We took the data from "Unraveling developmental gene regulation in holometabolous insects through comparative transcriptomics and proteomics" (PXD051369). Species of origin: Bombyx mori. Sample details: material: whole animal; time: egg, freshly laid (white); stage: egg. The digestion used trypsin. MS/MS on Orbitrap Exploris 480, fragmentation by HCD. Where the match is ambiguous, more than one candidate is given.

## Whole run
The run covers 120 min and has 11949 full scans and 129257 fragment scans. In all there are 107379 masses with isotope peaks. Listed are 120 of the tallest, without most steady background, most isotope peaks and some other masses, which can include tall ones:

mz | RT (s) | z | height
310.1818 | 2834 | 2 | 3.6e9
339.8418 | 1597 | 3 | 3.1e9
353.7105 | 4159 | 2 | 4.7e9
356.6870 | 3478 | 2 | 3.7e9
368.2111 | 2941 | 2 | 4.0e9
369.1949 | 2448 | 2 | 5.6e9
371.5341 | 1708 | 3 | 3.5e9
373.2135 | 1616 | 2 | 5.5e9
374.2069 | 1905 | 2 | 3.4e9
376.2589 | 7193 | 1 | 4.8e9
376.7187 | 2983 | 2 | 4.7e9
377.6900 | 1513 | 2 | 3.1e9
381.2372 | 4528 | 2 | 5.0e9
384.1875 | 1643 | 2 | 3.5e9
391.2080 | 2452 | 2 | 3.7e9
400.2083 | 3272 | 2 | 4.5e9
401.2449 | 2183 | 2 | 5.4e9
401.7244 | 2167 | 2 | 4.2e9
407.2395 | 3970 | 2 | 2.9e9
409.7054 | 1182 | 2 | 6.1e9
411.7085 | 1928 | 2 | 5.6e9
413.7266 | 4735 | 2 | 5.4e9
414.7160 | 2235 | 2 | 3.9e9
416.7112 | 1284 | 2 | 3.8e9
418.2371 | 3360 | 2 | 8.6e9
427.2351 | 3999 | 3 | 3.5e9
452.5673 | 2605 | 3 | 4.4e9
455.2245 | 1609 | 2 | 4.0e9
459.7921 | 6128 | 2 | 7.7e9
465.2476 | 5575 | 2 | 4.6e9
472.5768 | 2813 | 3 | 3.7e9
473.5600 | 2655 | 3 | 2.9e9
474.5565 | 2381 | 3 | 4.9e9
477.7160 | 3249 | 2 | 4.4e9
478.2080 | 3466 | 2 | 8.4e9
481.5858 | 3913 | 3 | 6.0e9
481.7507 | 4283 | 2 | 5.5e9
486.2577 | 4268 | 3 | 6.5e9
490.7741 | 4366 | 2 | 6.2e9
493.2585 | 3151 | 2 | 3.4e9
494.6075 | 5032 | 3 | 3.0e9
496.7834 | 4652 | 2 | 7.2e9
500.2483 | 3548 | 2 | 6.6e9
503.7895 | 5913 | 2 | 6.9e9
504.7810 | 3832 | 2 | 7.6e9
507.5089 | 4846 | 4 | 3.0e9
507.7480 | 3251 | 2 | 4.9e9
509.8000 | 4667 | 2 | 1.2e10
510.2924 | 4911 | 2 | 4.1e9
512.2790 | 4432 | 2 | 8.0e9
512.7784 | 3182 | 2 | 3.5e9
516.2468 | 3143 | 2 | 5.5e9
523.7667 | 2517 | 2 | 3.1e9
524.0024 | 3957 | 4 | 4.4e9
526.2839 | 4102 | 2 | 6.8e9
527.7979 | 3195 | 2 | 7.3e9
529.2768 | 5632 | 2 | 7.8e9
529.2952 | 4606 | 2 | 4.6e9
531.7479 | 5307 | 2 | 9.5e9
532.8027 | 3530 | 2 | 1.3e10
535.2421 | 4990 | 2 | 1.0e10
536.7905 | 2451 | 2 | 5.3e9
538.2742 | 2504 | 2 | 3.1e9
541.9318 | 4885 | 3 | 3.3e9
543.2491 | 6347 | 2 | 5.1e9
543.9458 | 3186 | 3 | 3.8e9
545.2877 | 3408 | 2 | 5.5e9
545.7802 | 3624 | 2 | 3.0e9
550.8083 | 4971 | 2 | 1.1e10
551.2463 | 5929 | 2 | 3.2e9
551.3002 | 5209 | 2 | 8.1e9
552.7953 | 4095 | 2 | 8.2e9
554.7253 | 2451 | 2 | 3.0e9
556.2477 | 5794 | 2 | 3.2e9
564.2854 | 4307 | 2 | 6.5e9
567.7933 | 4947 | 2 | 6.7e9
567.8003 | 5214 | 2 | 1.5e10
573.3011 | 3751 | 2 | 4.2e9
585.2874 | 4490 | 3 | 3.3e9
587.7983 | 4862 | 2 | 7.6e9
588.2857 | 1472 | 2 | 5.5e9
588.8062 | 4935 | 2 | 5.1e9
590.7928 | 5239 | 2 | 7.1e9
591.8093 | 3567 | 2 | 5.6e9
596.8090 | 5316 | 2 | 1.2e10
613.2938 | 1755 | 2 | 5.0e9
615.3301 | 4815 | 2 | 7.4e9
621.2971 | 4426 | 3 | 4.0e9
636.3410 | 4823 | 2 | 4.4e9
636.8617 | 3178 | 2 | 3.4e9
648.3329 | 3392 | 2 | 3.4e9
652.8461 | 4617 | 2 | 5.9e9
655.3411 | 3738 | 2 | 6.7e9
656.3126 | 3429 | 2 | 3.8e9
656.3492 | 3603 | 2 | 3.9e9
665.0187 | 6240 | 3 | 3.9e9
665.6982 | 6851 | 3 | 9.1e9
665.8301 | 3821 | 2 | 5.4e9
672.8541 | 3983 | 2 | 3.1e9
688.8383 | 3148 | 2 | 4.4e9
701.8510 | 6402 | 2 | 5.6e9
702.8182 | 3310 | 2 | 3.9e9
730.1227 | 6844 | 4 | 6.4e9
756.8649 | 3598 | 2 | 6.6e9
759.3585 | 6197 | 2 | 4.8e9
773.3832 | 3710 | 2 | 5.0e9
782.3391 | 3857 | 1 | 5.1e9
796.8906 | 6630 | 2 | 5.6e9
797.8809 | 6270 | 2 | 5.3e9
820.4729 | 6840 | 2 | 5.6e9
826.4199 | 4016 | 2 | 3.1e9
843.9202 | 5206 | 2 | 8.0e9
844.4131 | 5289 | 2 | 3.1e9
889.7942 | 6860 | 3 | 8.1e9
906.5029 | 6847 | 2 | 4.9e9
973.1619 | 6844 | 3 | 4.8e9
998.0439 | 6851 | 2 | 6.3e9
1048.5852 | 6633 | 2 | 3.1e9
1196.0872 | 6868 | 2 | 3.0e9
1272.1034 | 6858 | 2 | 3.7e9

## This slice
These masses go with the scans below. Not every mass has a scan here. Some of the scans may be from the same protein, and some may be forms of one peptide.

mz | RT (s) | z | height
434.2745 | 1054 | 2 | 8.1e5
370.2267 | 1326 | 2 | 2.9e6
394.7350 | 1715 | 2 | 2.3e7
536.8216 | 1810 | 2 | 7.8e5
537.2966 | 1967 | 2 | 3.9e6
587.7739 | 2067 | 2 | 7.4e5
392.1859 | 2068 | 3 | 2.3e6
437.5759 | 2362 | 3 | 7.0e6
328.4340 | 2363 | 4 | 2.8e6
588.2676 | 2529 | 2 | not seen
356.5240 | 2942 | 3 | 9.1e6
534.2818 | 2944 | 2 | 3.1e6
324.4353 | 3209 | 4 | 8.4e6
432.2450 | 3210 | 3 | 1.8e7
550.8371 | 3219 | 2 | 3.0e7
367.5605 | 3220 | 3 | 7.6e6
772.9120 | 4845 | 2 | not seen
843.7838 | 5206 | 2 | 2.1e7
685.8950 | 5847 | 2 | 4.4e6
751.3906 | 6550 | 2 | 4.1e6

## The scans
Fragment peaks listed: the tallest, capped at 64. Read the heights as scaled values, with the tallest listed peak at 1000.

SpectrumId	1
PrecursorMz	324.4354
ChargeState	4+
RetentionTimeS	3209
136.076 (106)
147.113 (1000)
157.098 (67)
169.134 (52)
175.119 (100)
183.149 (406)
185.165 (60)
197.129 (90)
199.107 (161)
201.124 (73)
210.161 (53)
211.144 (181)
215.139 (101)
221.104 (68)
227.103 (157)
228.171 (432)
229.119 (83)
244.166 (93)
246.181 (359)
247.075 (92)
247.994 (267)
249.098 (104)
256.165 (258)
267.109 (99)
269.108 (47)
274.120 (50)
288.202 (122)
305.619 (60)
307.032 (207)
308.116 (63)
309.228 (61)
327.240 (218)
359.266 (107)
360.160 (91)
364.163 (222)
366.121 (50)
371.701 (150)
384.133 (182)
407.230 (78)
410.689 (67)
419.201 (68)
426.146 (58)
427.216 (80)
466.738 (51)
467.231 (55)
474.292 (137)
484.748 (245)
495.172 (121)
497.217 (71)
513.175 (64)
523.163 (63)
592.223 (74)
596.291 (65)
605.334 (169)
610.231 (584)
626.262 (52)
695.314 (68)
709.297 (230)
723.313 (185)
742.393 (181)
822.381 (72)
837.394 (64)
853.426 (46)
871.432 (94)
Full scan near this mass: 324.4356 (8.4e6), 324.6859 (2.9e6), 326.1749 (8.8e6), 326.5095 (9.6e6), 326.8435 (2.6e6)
Candidates, best first:
- VKVPEHMDLVK	99%
Protein: Ribosomal protein S19 (RpS19, Q5UAM3)
Explained peaks: 147.11 -> y1, 210.16 -> b2-H2O, 211.14 -> b2-NH3, 228.17 -> b2, 246.18 -> y2, 309.23 -> b3-H2O, 327.24 -> b3, 359.27 -> y3, 360.16 -> internal-MDL, 364.16 -> internal-PEH, 371.70 -> y6^2, 384.13 -> internal-HMD, 427.22 -> y7-H2O^2, 474.29 -> y4, 484.75 -> y8^2, 497.22 -> internal-HMDL, 513.18 -> internal-EHMD, 605.33 -> y5, 610.23 -> internal-PEHMD, 723.31 -> internal-PEHMDL, 742.39 -> y6, 853.43 -> y7-H2O, 871.43 -> y7

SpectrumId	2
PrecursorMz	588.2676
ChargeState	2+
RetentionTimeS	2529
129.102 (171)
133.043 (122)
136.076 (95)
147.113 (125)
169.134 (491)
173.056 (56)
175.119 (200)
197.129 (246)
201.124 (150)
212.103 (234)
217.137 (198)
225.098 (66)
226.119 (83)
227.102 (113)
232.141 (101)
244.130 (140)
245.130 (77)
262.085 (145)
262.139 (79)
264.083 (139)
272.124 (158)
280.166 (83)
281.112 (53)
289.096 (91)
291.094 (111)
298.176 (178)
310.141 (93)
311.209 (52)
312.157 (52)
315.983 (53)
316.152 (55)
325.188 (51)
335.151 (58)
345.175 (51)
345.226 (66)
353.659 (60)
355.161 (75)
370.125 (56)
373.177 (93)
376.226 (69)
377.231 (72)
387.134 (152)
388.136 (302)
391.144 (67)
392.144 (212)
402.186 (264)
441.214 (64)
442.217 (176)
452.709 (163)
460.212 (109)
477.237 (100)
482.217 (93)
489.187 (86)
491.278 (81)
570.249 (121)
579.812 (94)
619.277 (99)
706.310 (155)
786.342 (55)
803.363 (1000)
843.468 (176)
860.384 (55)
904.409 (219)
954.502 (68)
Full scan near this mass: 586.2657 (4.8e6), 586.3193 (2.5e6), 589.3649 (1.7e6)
Candidates, best first:
- N(deam)GVTPSHFC(cam)R	98%
Protein: Ribosomal protein S19 (RpS19, Q5UAM3)
Explained peaks: 133.04 -> Imm-C(cam), 173.06 -> b2, 175.12 -> y1, 244.13 -> a3, 272.12 -> b3, 280.17 -> internal-VTP-H2O, 298.18 -> internal-VTP, 335.15 -> y2, 345.18 -> a4, 353.66 -> y5^2, 355.16 -> b4-H2O, 373.18 -> b4, 402.19 -> y6^2, 452.71 -> y7^2, 482.22 -> y3, 619.28 -> y4, 706.31 -> y5, 786.34 -> y6-NH3, 803.36 -> y6, 904.41 -> y7

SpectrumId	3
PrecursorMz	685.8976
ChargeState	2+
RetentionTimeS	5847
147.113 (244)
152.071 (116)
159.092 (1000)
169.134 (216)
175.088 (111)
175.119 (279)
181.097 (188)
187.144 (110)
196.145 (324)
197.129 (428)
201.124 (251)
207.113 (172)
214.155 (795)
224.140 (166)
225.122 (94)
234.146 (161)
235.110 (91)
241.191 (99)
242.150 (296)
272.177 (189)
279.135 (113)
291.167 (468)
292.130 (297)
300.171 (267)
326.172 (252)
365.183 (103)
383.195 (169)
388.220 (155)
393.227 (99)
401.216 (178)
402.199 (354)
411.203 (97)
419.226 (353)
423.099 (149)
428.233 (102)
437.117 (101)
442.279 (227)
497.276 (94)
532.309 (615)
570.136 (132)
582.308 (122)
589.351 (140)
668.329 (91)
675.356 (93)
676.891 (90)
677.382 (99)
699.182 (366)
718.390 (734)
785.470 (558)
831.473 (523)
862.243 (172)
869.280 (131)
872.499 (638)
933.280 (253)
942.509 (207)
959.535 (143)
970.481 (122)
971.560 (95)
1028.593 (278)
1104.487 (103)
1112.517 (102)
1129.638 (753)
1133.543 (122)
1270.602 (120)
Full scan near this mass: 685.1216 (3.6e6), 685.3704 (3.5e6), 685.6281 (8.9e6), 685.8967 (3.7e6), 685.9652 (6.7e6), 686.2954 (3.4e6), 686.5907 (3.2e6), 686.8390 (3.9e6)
Candidates, best first:
- QITGVSPVFPLGR	90%
Protein: Acyltransferase (MOGAT2, A0A0G3EZA8)
Explained peaks: 175.12 -> y1, 214.16 -> a2, 224.14 -> b2-H2O, 225.12 -> b2-NH3, 242.15 -> b2, 326.17 -> b3-NH3, 383.20 -> b4-NH3, 442.28 -> y4, 589.35 -> y5, 676.89 -> prec-H2O^2, 677.38 -> prec-NH3^2, 785.47 -> y7, 872.50 -> y8, 971.56 -> y9, 1028.59 -> y10, 1129.64 -> y11

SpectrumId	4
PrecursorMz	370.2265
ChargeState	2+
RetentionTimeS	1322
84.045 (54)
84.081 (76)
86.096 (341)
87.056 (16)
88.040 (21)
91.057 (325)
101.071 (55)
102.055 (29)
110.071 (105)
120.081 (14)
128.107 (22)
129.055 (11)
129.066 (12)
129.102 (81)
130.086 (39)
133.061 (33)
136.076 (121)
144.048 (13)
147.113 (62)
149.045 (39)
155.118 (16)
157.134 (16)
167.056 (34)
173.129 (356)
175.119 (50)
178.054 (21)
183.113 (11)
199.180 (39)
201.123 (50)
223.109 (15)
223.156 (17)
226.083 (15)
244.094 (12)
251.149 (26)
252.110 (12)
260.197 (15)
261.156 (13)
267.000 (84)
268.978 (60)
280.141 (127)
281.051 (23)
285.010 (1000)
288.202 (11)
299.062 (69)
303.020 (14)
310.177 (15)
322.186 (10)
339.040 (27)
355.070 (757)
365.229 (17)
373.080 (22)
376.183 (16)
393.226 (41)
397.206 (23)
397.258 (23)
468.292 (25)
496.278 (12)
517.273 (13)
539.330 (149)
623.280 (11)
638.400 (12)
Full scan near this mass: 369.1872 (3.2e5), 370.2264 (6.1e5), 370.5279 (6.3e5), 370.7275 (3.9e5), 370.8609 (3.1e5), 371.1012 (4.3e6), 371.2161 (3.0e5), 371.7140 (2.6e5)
Candidates, best first:
- TVAAHLK	99%
Protein: Ribosomal protein S19 (RpS19, Q5UAM3)
Explained peaks: 84.08 -> Imm-K-NH3, 86.10 -> Imm-L/I, 110.07 -> Imm-H, 129.10 -> y1-H2O, 130.09 -> y1-NH3, 147.11 -> y1, 173.13 -> a2, 183.11 -> b2-H2O, 201.12 -> b2, 260.20 -> y2, 280.14 -> internal-AAH, 322.19 -> internal-AHL, 393.23 -> internal-AAHL, 397.26 -> y3, 468.29 -> y4, 539.33 -> y5, 638.40 -> y6

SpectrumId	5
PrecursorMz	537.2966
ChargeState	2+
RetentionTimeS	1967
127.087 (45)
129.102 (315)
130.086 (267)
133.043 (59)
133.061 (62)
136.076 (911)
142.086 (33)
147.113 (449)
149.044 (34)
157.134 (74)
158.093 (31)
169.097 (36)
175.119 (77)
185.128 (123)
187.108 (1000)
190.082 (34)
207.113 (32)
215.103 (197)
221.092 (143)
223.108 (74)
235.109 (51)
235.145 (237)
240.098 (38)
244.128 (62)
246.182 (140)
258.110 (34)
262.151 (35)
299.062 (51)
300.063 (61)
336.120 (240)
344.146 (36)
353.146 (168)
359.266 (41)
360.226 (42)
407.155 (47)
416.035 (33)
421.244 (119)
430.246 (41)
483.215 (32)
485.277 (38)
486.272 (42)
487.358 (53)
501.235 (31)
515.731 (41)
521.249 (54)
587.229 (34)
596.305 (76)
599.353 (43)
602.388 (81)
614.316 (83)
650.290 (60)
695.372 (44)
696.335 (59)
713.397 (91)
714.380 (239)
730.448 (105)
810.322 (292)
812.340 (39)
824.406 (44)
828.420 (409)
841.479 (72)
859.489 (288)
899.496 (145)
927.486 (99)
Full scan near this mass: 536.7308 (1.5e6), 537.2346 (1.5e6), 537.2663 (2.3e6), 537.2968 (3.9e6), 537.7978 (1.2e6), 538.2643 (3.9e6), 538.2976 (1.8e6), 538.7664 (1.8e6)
Candidates, best first:
- DVEQDKIVK	99%
Protein: Ribosomal protein S19 (RpS19, Q5UAM3)
Explained peaks: 129.10 -> y1-H2O, 130.09 -> y1-NH3, 147.11 -> y1, 187.11 -> a2, 215.10 -> b2, 240.10 -> internal-EQ-H2O, 244.13 -> internal-DK, 246.18 -> y2, 258.11 -> internal-EQ, 344.15 -> b3, 359.27 -> y3, 421.24 -> y7-H2O^2, 430.25 -> y7^2, 487.36 -> y4, 501.24 -> internal-EQDK, 587.23 -> b5, 602.39 -> y5, 730.45 -> y6, 841.48 -> y7-H2O, 859.49 -> y7, 927.49 -> b8

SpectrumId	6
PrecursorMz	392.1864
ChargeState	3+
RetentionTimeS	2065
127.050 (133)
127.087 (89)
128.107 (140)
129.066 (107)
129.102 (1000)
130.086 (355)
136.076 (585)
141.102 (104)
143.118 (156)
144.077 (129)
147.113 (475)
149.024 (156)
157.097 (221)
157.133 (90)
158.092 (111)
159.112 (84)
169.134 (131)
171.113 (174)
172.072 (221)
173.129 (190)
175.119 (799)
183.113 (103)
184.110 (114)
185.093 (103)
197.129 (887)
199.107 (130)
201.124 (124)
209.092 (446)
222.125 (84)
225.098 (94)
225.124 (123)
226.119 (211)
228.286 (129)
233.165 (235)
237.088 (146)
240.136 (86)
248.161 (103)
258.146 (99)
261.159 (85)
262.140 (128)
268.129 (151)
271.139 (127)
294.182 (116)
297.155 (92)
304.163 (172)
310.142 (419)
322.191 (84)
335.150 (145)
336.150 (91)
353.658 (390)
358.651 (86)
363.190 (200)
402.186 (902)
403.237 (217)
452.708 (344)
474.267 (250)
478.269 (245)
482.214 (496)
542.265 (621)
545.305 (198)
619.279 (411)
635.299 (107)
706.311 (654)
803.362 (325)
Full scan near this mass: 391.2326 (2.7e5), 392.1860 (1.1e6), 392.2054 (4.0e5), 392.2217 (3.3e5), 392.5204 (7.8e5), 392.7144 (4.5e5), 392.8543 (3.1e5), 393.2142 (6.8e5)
Compared with scan 2, this peptide measures about 0.98 Da lighter. Recurring here: that scan's y2, y3, y4, y5, y5^2, y6, y6^2 and y7^2. Moved by the same mass: that scan's b2 to 172.07, b3 to 271.14.
Candidates, best first:
- NGVTPSHFC(cam)R	99%
Protein: Ribosomal protein S19 (RpS19, Q5UAM3)
Explained peaks: 144.08 -> a2, 158.09 -> y1-NH3, 172.07 -> b2, 175.12 -> y1, 240.14 -> internal-GVT-H2O, 258.15 -> internal-GVT, 271.14 -> b3, 310.14 -> y4^2, 335.15 -> y2, 353.66 -> y5^2, 402.19 -> y6^2, 452.71 -> y7^2, 482.21 -> y3, 619.28 -> y4, 706.31 -> y5, 803.36 -> y6

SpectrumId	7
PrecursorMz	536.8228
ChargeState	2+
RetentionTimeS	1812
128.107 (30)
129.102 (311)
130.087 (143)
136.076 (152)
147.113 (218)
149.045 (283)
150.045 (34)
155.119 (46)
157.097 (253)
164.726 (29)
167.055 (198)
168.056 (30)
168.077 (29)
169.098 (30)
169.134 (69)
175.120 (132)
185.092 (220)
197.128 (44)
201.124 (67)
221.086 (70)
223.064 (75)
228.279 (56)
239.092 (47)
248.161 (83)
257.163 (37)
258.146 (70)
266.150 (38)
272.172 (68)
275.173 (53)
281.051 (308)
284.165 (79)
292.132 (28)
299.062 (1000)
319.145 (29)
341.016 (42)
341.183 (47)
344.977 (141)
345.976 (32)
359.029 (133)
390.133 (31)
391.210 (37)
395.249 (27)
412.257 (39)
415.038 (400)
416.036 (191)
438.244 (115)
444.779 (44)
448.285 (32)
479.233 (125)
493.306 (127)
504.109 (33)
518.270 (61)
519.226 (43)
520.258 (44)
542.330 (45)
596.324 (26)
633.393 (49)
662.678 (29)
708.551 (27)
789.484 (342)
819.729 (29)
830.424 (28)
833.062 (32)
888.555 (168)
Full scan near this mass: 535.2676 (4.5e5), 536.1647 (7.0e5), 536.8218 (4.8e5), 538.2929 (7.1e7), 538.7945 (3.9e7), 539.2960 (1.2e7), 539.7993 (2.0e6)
Candidates, best first:
- SPVGVK(cam)TVTK	75%
- other	25%
Protein: Ribosomal protein S19 (RpS19, Q5UAM3), if the peptide is right
Explained peaks: 129.10 -> y1-H2O, 130.09 -> y1-NH3, 147.11 -> y1, 157.10 -> a2, 185.09 -> b2, 248.16 -> y2, 266.15 -> b3-H2O, 341.18 -> b4, 395.25 -> y7^2, 444.78 -> y8^2, 493.31 -> y9^2, 633.39 -> y5, 789.48 -> y7, 888.56 -> y8

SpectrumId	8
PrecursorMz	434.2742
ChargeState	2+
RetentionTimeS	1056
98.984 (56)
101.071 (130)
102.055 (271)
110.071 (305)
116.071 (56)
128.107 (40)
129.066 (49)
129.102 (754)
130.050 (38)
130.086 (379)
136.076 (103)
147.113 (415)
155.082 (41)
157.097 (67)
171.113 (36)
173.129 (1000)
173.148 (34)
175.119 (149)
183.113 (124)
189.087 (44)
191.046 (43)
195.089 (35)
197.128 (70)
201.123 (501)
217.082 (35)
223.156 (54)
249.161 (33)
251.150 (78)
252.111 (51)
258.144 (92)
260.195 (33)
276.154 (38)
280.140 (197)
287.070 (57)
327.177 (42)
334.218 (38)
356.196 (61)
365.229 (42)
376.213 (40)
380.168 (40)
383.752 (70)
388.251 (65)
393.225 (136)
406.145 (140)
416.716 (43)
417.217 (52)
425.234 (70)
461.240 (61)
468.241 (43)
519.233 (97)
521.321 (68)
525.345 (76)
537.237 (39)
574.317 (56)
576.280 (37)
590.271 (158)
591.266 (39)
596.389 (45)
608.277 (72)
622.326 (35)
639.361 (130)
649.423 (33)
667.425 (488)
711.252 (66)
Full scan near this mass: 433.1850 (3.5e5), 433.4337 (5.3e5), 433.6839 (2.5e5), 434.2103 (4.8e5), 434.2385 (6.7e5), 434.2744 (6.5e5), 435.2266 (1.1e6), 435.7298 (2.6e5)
Compared with scan 4, the neutral mass is about 128.10 Da heavier. Recurring here: that scan's b2 and y1. Moved by the same mass: scan 4's y3 to 525.35 (y4 here), y4 to 596.39 (y5 here), y5 to 667.43 (y6 here).
Candidates, best first:
- TVAAHLKK	95%
Protein: Ribosomal protein S19 (RpS19, Q5UAM3)
Explained peaks: 110.07 -> Imm-H, 129.10 -> y1-H2O, 130.09 -> y1-NH3, 147.11 -> y1, 171.11 -> internal-VA, 173.13 -> a2, 183.11 -> b2-H2O, 201.12 -> b2, 223.16 -> internal-HL-CO, 251.15 -> internal-HL, 280.14 -> internal-AAH, 334.22 -> y6^2, 383.75 -> y7^2, 393.23 -> internal-AAHL, 525.35 -> y4, 596.39 -> y5, 667.43 -> y6

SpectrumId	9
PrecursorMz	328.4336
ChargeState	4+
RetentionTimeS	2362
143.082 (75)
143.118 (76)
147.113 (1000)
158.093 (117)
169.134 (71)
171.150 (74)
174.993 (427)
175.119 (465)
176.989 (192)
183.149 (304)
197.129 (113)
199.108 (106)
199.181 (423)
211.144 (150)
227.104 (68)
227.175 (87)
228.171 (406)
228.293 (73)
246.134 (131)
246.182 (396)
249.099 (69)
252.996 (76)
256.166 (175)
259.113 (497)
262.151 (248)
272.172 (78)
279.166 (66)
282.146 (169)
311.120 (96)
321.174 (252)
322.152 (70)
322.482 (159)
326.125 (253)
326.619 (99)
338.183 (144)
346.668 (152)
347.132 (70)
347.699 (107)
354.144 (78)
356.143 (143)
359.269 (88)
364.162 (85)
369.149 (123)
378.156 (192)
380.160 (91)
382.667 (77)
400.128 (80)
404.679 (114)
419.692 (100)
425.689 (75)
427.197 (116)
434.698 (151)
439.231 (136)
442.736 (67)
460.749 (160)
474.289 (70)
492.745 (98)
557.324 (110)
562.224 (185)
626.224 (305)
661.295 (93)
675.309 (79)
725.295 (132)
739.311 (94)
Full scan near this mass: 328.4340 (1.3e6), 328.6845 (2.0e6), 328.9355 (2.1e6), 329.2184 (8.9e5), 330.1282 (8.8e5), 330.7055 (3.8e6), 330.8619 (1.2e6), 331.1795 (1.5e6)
Relative to scan 1, this peptide measures about 15.99 Da heavier. The peaks in common include that scan's b2, y1, y2, y3 and y4. Moved by the same mass, divided by the ion's charge: scan 1's y8^2 to 492.75.
Candidates, best first:
- VKVPEHM(ox)DLVK	99%
Protein: Ribosomal protein S19 (RpS19, Q5UAM3)
Explained peaks: 147.11 -> y1, 211.14 -> b2-NH3, 228.17 -> b2, 246.18 -> y2, 359.27 -> y3, 364.16 -> internal-PEH, 400.13 -> internal-HM(ox)D, 460.75 -> y8-CH4SO^2, 474.29 -> y4, 492.75 -> y8^2, 626.22 -> internal-PEHM(ox)D, 739.31 -> internal-PEHM(ox)DL

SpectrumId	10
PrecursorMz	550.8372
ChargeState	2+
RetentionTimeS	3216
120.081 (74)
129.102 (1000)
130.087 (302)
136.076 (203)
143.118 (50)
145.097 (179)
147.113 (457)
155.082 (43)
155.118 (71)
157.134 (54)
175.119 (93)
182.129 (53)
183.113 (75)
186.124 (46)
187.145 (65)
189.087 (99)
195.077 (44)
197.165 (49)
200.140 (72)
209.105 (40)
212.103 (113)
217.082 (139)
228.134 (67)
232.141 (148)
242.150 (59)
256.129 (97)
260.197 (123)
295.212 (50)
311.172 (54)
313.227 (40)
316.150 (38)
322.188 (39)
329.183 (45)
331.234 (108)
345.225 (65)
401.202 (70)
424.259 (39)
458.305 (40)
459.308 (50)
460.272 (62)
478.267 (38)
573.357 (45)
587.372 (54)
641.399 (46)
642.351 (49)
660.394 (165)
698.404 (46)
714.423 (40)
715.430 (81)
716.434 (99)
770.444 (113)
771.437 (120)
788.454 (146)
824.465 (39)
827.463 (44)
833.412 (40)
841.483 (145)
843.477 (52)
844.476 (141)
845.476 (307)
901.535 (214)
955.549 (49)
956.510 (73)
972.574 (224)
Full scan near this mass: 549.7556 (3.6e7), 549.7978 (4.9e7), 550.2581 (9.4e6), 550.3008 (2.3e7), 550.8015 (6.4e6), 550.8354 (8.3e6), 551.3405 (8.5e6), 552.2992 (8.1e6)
Candidates, best first:
- KALQSLEALK	99%
Protein: Ribosomal protein S19 (RpS19, Q5UAM3)
Explained peaks: 129.10 -> y1-H2O, 130.09 -> y1-NH3, 147.11 -> y1, 182.13 -> b2-H2O, 183.11 -> b2-NH3, 200.14 -> b2, 242.15 -> internal-LQ, 260.20 -> y2, 295.21 -> b3-H2O, 311.17 -> internal-LQS-H2O, 313.23 -> b3, 322.19 -> y6-NH3^2, 329.18 -> internal-LQS, 331.23 -> y3, 401.20 -> internal-SLEA, 424.26 -> b4-NH3, 460.27 -> y4, 573.36 -> y5, 641.40 -> b6, 660.39 -> y6, 770.44 -> b7, 788.45 -> y7, 841.48 -> b8, 901.54 -> y8, 955.55 -> y9-NH3, 972.57 -> y9

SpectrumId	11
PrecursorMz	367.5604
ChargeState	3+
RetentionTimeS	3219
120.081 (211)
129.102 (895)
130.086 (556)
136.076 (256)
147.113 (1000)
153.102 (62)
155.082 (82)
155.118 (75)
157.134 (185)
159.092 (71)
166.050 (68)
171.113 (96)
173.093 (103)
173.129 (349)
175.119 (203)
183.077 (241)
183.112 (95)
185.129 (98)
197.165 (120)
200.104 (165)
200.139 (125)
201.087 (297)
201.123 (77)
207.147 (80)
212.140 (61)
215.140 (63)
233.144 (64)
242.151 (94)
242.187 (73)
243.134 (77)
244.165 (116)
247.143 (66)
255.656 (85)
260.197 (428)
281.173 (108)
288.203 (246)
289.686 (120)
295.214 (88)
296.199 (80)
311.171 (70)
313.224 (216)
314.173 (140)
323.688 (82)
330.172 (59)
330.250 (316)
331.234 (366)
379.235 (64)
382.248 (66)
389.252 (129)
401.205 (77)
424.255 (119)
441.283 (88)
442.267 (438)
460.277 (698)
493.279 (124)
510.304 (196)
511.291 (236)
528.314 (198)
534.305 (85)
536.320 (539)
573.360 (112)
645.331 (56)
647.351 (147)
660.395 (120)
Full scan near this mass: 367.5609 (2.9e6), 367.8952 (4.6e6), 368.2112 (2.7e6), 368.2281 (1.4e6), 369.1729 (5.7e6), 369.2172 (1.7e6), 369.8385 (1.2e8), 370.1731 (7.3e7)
Same neutral mass as scan 10, in a different charge state and at about the same time. Shared peaks include scan 10's b2, b3, y1, y2, y3, y4, y5 and y6.
Candidates, best first:
- KALQSLEALK	99%
Protein: Ribosomal protein S19 (RpS19, Q5UAM3)
Explained peaks: 129.10 -> y1-H2O, 130.09 -> y1-NH3, 147.11 -> y1, 157.13 -> internal-AL-CO, 173.09 -> internal-EA-CO, 173.13 -> internal-SL-CO, 183.08 -> internal-EA-H2O, 183.11 -> b2-NH3, 185.13 -> internal-AL, 200.14 -> b2, 201.09 -> internal-EA, 201.12 -> internal-SL, 212.14 -> b4-H2O^2, 215.14 -> internal-LE-CO, 242.15 -> internal-LQ, 242.19 -> y2-H2O, 243.13 -> internal-LE, 255.66 -> b5-H2O^2, 260.20 -> y2, 295.21 -> b3-H2O, 296.20 -> b3-NH3, 313.22 -> b3, 314.17 -> internal-LEA, 331.23 -> y3, 401.21 -> internal-SLEA, 424.26 -> b4-NH3, 441.28 -> b4, 442.27 -> y4-H2O, 460.28 -> y4, 510.30 -> b5-H2O, 511.29 -> b5-NH3, 528.31 -> b5, 573.36 -> y5, 660.40 -> y6

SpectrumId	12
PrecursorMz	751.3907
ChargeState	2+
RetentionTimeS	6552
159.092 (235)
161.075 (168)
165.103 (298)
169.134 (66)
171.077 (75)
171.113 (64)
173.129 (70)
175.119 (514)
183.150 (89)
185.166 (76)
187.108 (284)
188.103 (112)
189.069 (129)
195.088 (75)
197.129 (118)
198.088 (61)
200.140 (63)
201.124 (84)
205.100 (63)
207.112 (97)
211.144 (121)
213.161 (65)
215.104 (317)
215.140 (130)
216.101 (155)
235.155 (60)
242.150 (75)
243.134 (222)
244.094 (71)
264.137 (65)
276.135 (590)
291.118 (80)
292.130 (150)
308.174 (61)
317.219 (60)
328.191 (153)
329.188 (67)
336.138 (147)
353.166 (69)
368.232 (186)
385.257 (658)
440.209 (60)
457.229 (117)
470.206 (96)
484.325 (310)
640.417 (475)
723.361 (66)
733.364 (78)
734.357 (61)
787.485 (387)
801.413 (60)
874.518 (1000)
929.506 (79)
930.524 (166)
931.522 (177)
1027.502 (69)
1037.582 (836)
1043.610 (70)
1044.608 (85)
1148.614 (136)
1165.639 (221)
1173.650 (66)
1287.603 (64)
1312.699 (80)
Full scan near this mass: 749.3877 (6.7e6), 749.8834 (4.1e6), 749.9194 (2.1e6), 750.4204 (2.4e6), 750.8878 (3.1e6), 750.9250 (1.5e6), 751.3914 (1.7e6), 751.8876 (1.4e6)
Candidates, best first:
- GMFQYSFGVVPLR selected as M+1	99%
Protein: Acyltransferase (MOGAT2, A0A0G3EZA8)
Explained peaks: 161.08 -> a2, 169.13 -> internal-VP-CO, 175.12 -> y1, 183.15 -> internal-PL-CO, 189.07 -> b2, 197.13 -> internal-VP, 205.10 -> internal-FG, 211.14 -> internal-PL, 264.14 -> internal-QY-CO, 276.14 -> internal-FQ, 292.13 -> internal-QY, 336.14 -> b3, 368.23 -> y3-NH3, 385.26 -> y3, 484.33 -> y4, 640.42 -> y6, 787.49 -> y7, 874.52 -> y8, 1037.58 -> y9, 1148.61 -> y10-NH3, 1165.64 -> y10, 1312.70 -> y11

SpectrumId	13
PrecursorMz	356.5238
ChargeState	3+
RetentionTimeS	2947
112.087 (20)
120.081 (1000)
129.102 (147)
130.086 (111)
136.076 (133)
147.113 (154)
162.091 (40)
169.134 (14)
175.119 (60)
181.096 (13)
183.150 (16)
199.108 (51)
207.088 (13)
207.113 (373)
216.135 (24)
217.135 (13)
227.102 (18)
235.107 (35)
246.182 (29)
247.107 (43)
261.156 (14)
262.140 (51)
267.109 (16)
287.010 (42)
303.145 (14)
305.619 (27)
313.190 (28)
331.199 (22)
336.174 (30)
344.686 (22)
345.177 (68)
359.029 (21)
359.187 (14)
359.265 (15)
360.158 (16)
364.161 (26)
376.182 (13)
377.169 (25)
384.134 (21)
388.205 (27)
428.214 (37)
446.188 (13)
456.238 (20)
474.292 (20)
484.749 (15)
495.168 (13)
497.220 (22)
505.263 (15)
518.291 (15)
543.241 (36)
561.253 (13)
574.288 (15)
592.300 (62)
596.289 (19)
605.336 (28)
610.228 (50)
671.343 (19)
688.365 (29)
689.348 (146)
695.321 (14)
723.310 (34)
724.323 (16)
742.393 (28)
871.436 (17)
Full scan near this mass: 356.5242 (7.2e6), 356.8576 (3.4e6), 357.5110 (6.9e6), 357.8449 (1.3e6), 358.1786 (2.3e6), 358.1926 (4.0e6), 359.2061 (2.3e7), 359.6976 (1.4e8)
Compared with scan 1, the neutral mass is about 227.16 Da lighter. The peaks in common include that scan's y1, y2, y3, y4, y5, y6, y7 and y8^2.
Candidates, best first:
- VPEHMDLVK	90%
Protein: Ribosomal protein S19 (RpS19, Q5UAM3)
Explained peaks: 129.10 -> y1-H2O, 130.09 -> y1-NH3, 147.11 -> y1, 169.13 -> a2, 246.18 -> y2, 359.27 -> y3, 474.29 -> y4, 484.75 -> y8^2, 605.34 -> y5, 742.39 -> y6, 871.44 -> y7

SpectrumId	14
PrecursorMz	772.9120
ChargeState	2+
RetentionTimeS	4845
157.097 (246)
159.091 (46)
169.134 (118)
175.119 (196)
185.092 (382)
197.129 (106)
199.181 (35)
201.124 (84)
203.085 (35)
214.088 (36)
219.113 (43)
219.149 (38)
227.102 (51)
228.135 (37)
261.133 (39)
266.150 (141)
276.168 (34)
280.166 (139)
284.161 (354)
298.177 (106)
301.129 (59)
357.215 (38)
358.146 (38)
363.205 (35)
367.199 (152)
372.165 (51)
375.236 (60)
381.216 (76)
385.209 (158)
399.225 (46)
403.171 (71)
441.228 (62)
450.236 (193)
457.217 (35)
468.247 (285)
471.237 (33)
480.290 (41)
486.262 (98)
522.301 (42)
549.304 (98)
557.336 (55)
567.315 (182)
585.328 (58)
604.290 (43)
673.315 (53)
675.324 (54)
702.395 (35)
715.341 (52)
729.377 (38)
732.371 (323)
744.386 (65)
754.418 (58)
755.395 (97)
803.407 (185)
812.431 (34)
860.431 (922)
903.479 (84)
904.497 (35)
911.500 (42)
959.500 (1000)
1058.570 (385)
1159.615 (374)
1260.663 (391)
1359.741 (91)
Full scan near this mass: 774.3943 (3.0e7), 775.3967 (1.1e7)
Candidates, best first:
- SPVTTVVGAPMEVTR selected as M+1	99%
Protein: Acyltransferase (MOGAT2, A0A0G3EZA8)
Explained peaks: 157.10 -> a2, 169.13 -> internal-PV-CO, 175.12 -> y1, 185.09 -> b2, 197.13 -> internal-PV, 201.12 -> internal-VT, 228.14 -> internal-VGA, 266.15 -> b3-H2O, 276.17 -> y2, 280.17 -> internal-PVT-H2O, 284.16 -> b3, 298.18 -> internal-PVT, 357.22 -> a4, 358.15 -> internal-PME, 367.20 -> b4-H2O, 375.24 -> y3, 385.21 -> b4, 399.23 -> internal-PVTT, 468.25 -> b5-H2O, 486.26 -> b5, 567.32 -> b6-H2O, 585.33 -> b6, 715.34 -> y6-NH3, 732.37 -> y6, 803.41 -> y7, 860.43 -> y8, 959.50 -> y9, 1058.57 -> y10, 1159.62 -> y11, 1260.66 -> y12, 1359.74 -> y13

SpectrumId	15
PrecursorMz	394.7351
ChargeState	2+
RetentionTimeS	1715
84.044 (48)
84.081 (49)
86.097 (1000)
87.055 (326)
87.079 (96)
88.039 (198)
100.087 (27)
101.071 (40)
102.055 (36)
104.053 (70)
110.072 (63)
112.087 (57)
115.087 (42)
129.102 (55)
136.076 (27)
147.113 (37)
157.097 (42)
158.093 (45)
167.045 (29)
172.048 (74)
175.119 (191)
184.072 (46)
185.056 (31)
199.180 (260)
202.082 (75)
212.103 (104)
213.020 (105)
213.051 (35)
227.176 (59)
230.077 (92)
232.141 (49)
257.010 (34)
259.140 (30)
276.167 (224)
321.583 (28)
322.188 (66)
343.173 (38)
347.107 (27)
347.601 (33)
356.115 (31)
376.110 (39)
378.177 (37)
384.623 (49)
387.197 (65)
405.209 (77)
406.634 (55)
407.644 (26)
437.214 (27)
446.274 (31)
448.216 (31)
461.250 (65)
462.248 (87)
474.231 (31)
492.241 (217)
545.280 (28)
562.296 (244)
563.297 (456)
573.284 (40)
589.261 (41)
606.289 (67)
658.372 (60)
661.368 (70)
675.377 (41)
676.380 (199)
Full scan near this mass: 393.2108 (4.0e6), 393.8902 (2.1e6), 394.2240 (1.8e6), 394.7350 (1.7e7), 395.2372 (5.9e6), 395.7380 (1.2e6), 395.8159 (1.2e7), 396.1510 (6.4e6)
Candidates, best first:
- ILTTQGR	95%
Protein: Ribosomal protein S19 (RpS19, Q5UAM3)
Explained peaks: 84.04 -> Imm-Q-NH3, 86.10 -> Imm-L/I, 101.07 -> Imm-Q, 112.09 -> Imm-R-NH3, 158.09 -> y1-NH3, 175.12 -> y1, 199.18 -> a2, 227.18 -> b2, 232.14 -> y2, 343.17 -> y3-NH3, 461.25 -> y4, 562.30 -> y5, 675.38 -> y6

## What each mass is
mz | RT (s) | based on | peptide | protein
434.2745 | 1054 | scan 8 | TVAAHLKK | RpS19
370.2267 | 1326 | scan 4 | TVAAHLK | RpS19
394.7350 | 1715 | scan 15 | ILTTQGR | RpS19
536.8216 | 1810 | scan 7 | SPVGVK(cam)TVTK (uncertain) | RpS19, if the peptide is right
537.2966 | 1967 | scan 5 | DVEQDKIVK | RpS19
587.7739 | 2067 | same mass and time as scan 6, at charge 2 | NGVTPSHFC(cam)R | RpS19
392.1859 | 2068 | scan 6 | NGVTPSHFC(cam)R | RpS19
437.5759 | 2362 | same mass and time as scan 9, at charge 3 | VKVPEHM(ox)DLVK | RpS19
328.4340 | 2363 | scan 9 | VKVPEHM(ox)DLVK | RpS19
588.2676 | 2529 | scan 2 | N(deam)GVTPSHFC(cam)R | RpS19
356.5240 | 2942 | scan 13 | VPEHMDLVK | RpS19
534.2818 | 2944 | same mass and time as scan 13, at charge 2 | VPEHMDLVK | RpS19
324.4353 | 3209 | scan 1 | VKVPEHMDLVK | RpS19
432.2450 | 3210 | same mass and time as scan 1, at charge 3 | VKVPEHMDLVK | RpS19
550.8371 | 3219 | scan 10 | KALQSLEALK | RpS19
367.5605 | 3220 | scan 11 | KALQSLEALK | RpS19
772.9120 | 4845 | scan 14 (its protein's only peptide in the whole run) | SPVTTVVGAPMEVTR selected as M+1 | MOGAT2 (rests on one peptide)
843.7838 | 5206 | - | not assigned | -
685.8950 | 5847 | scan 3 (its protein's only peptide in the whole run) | QITGVSPVFPLGR | MOGAT2 (rests on one peptide)
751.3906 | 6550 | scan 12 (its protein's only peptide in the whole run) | GMFQYSFGVVPLR selected as M+1 | MOGAT2 (rests on one peptide)

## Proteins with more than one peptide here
- Scans 1, 2, 4, 5, 6, 8, 9, 10, 11, 13 and 15: 8 peptides of Ribosomal protein S19 (RpS19, Q5UAM3). These scans cover residues 8-24, 28-38, 85-94, 102-111 and 122-128 of its 153 residues. Scan 7 may belong here too.
- Scans 3, 12 and 14: 3 peptides of Acyltransferase (MOGAT2, A0A0G3EZA8). These scans cover residues 269-309 of its 352 residues.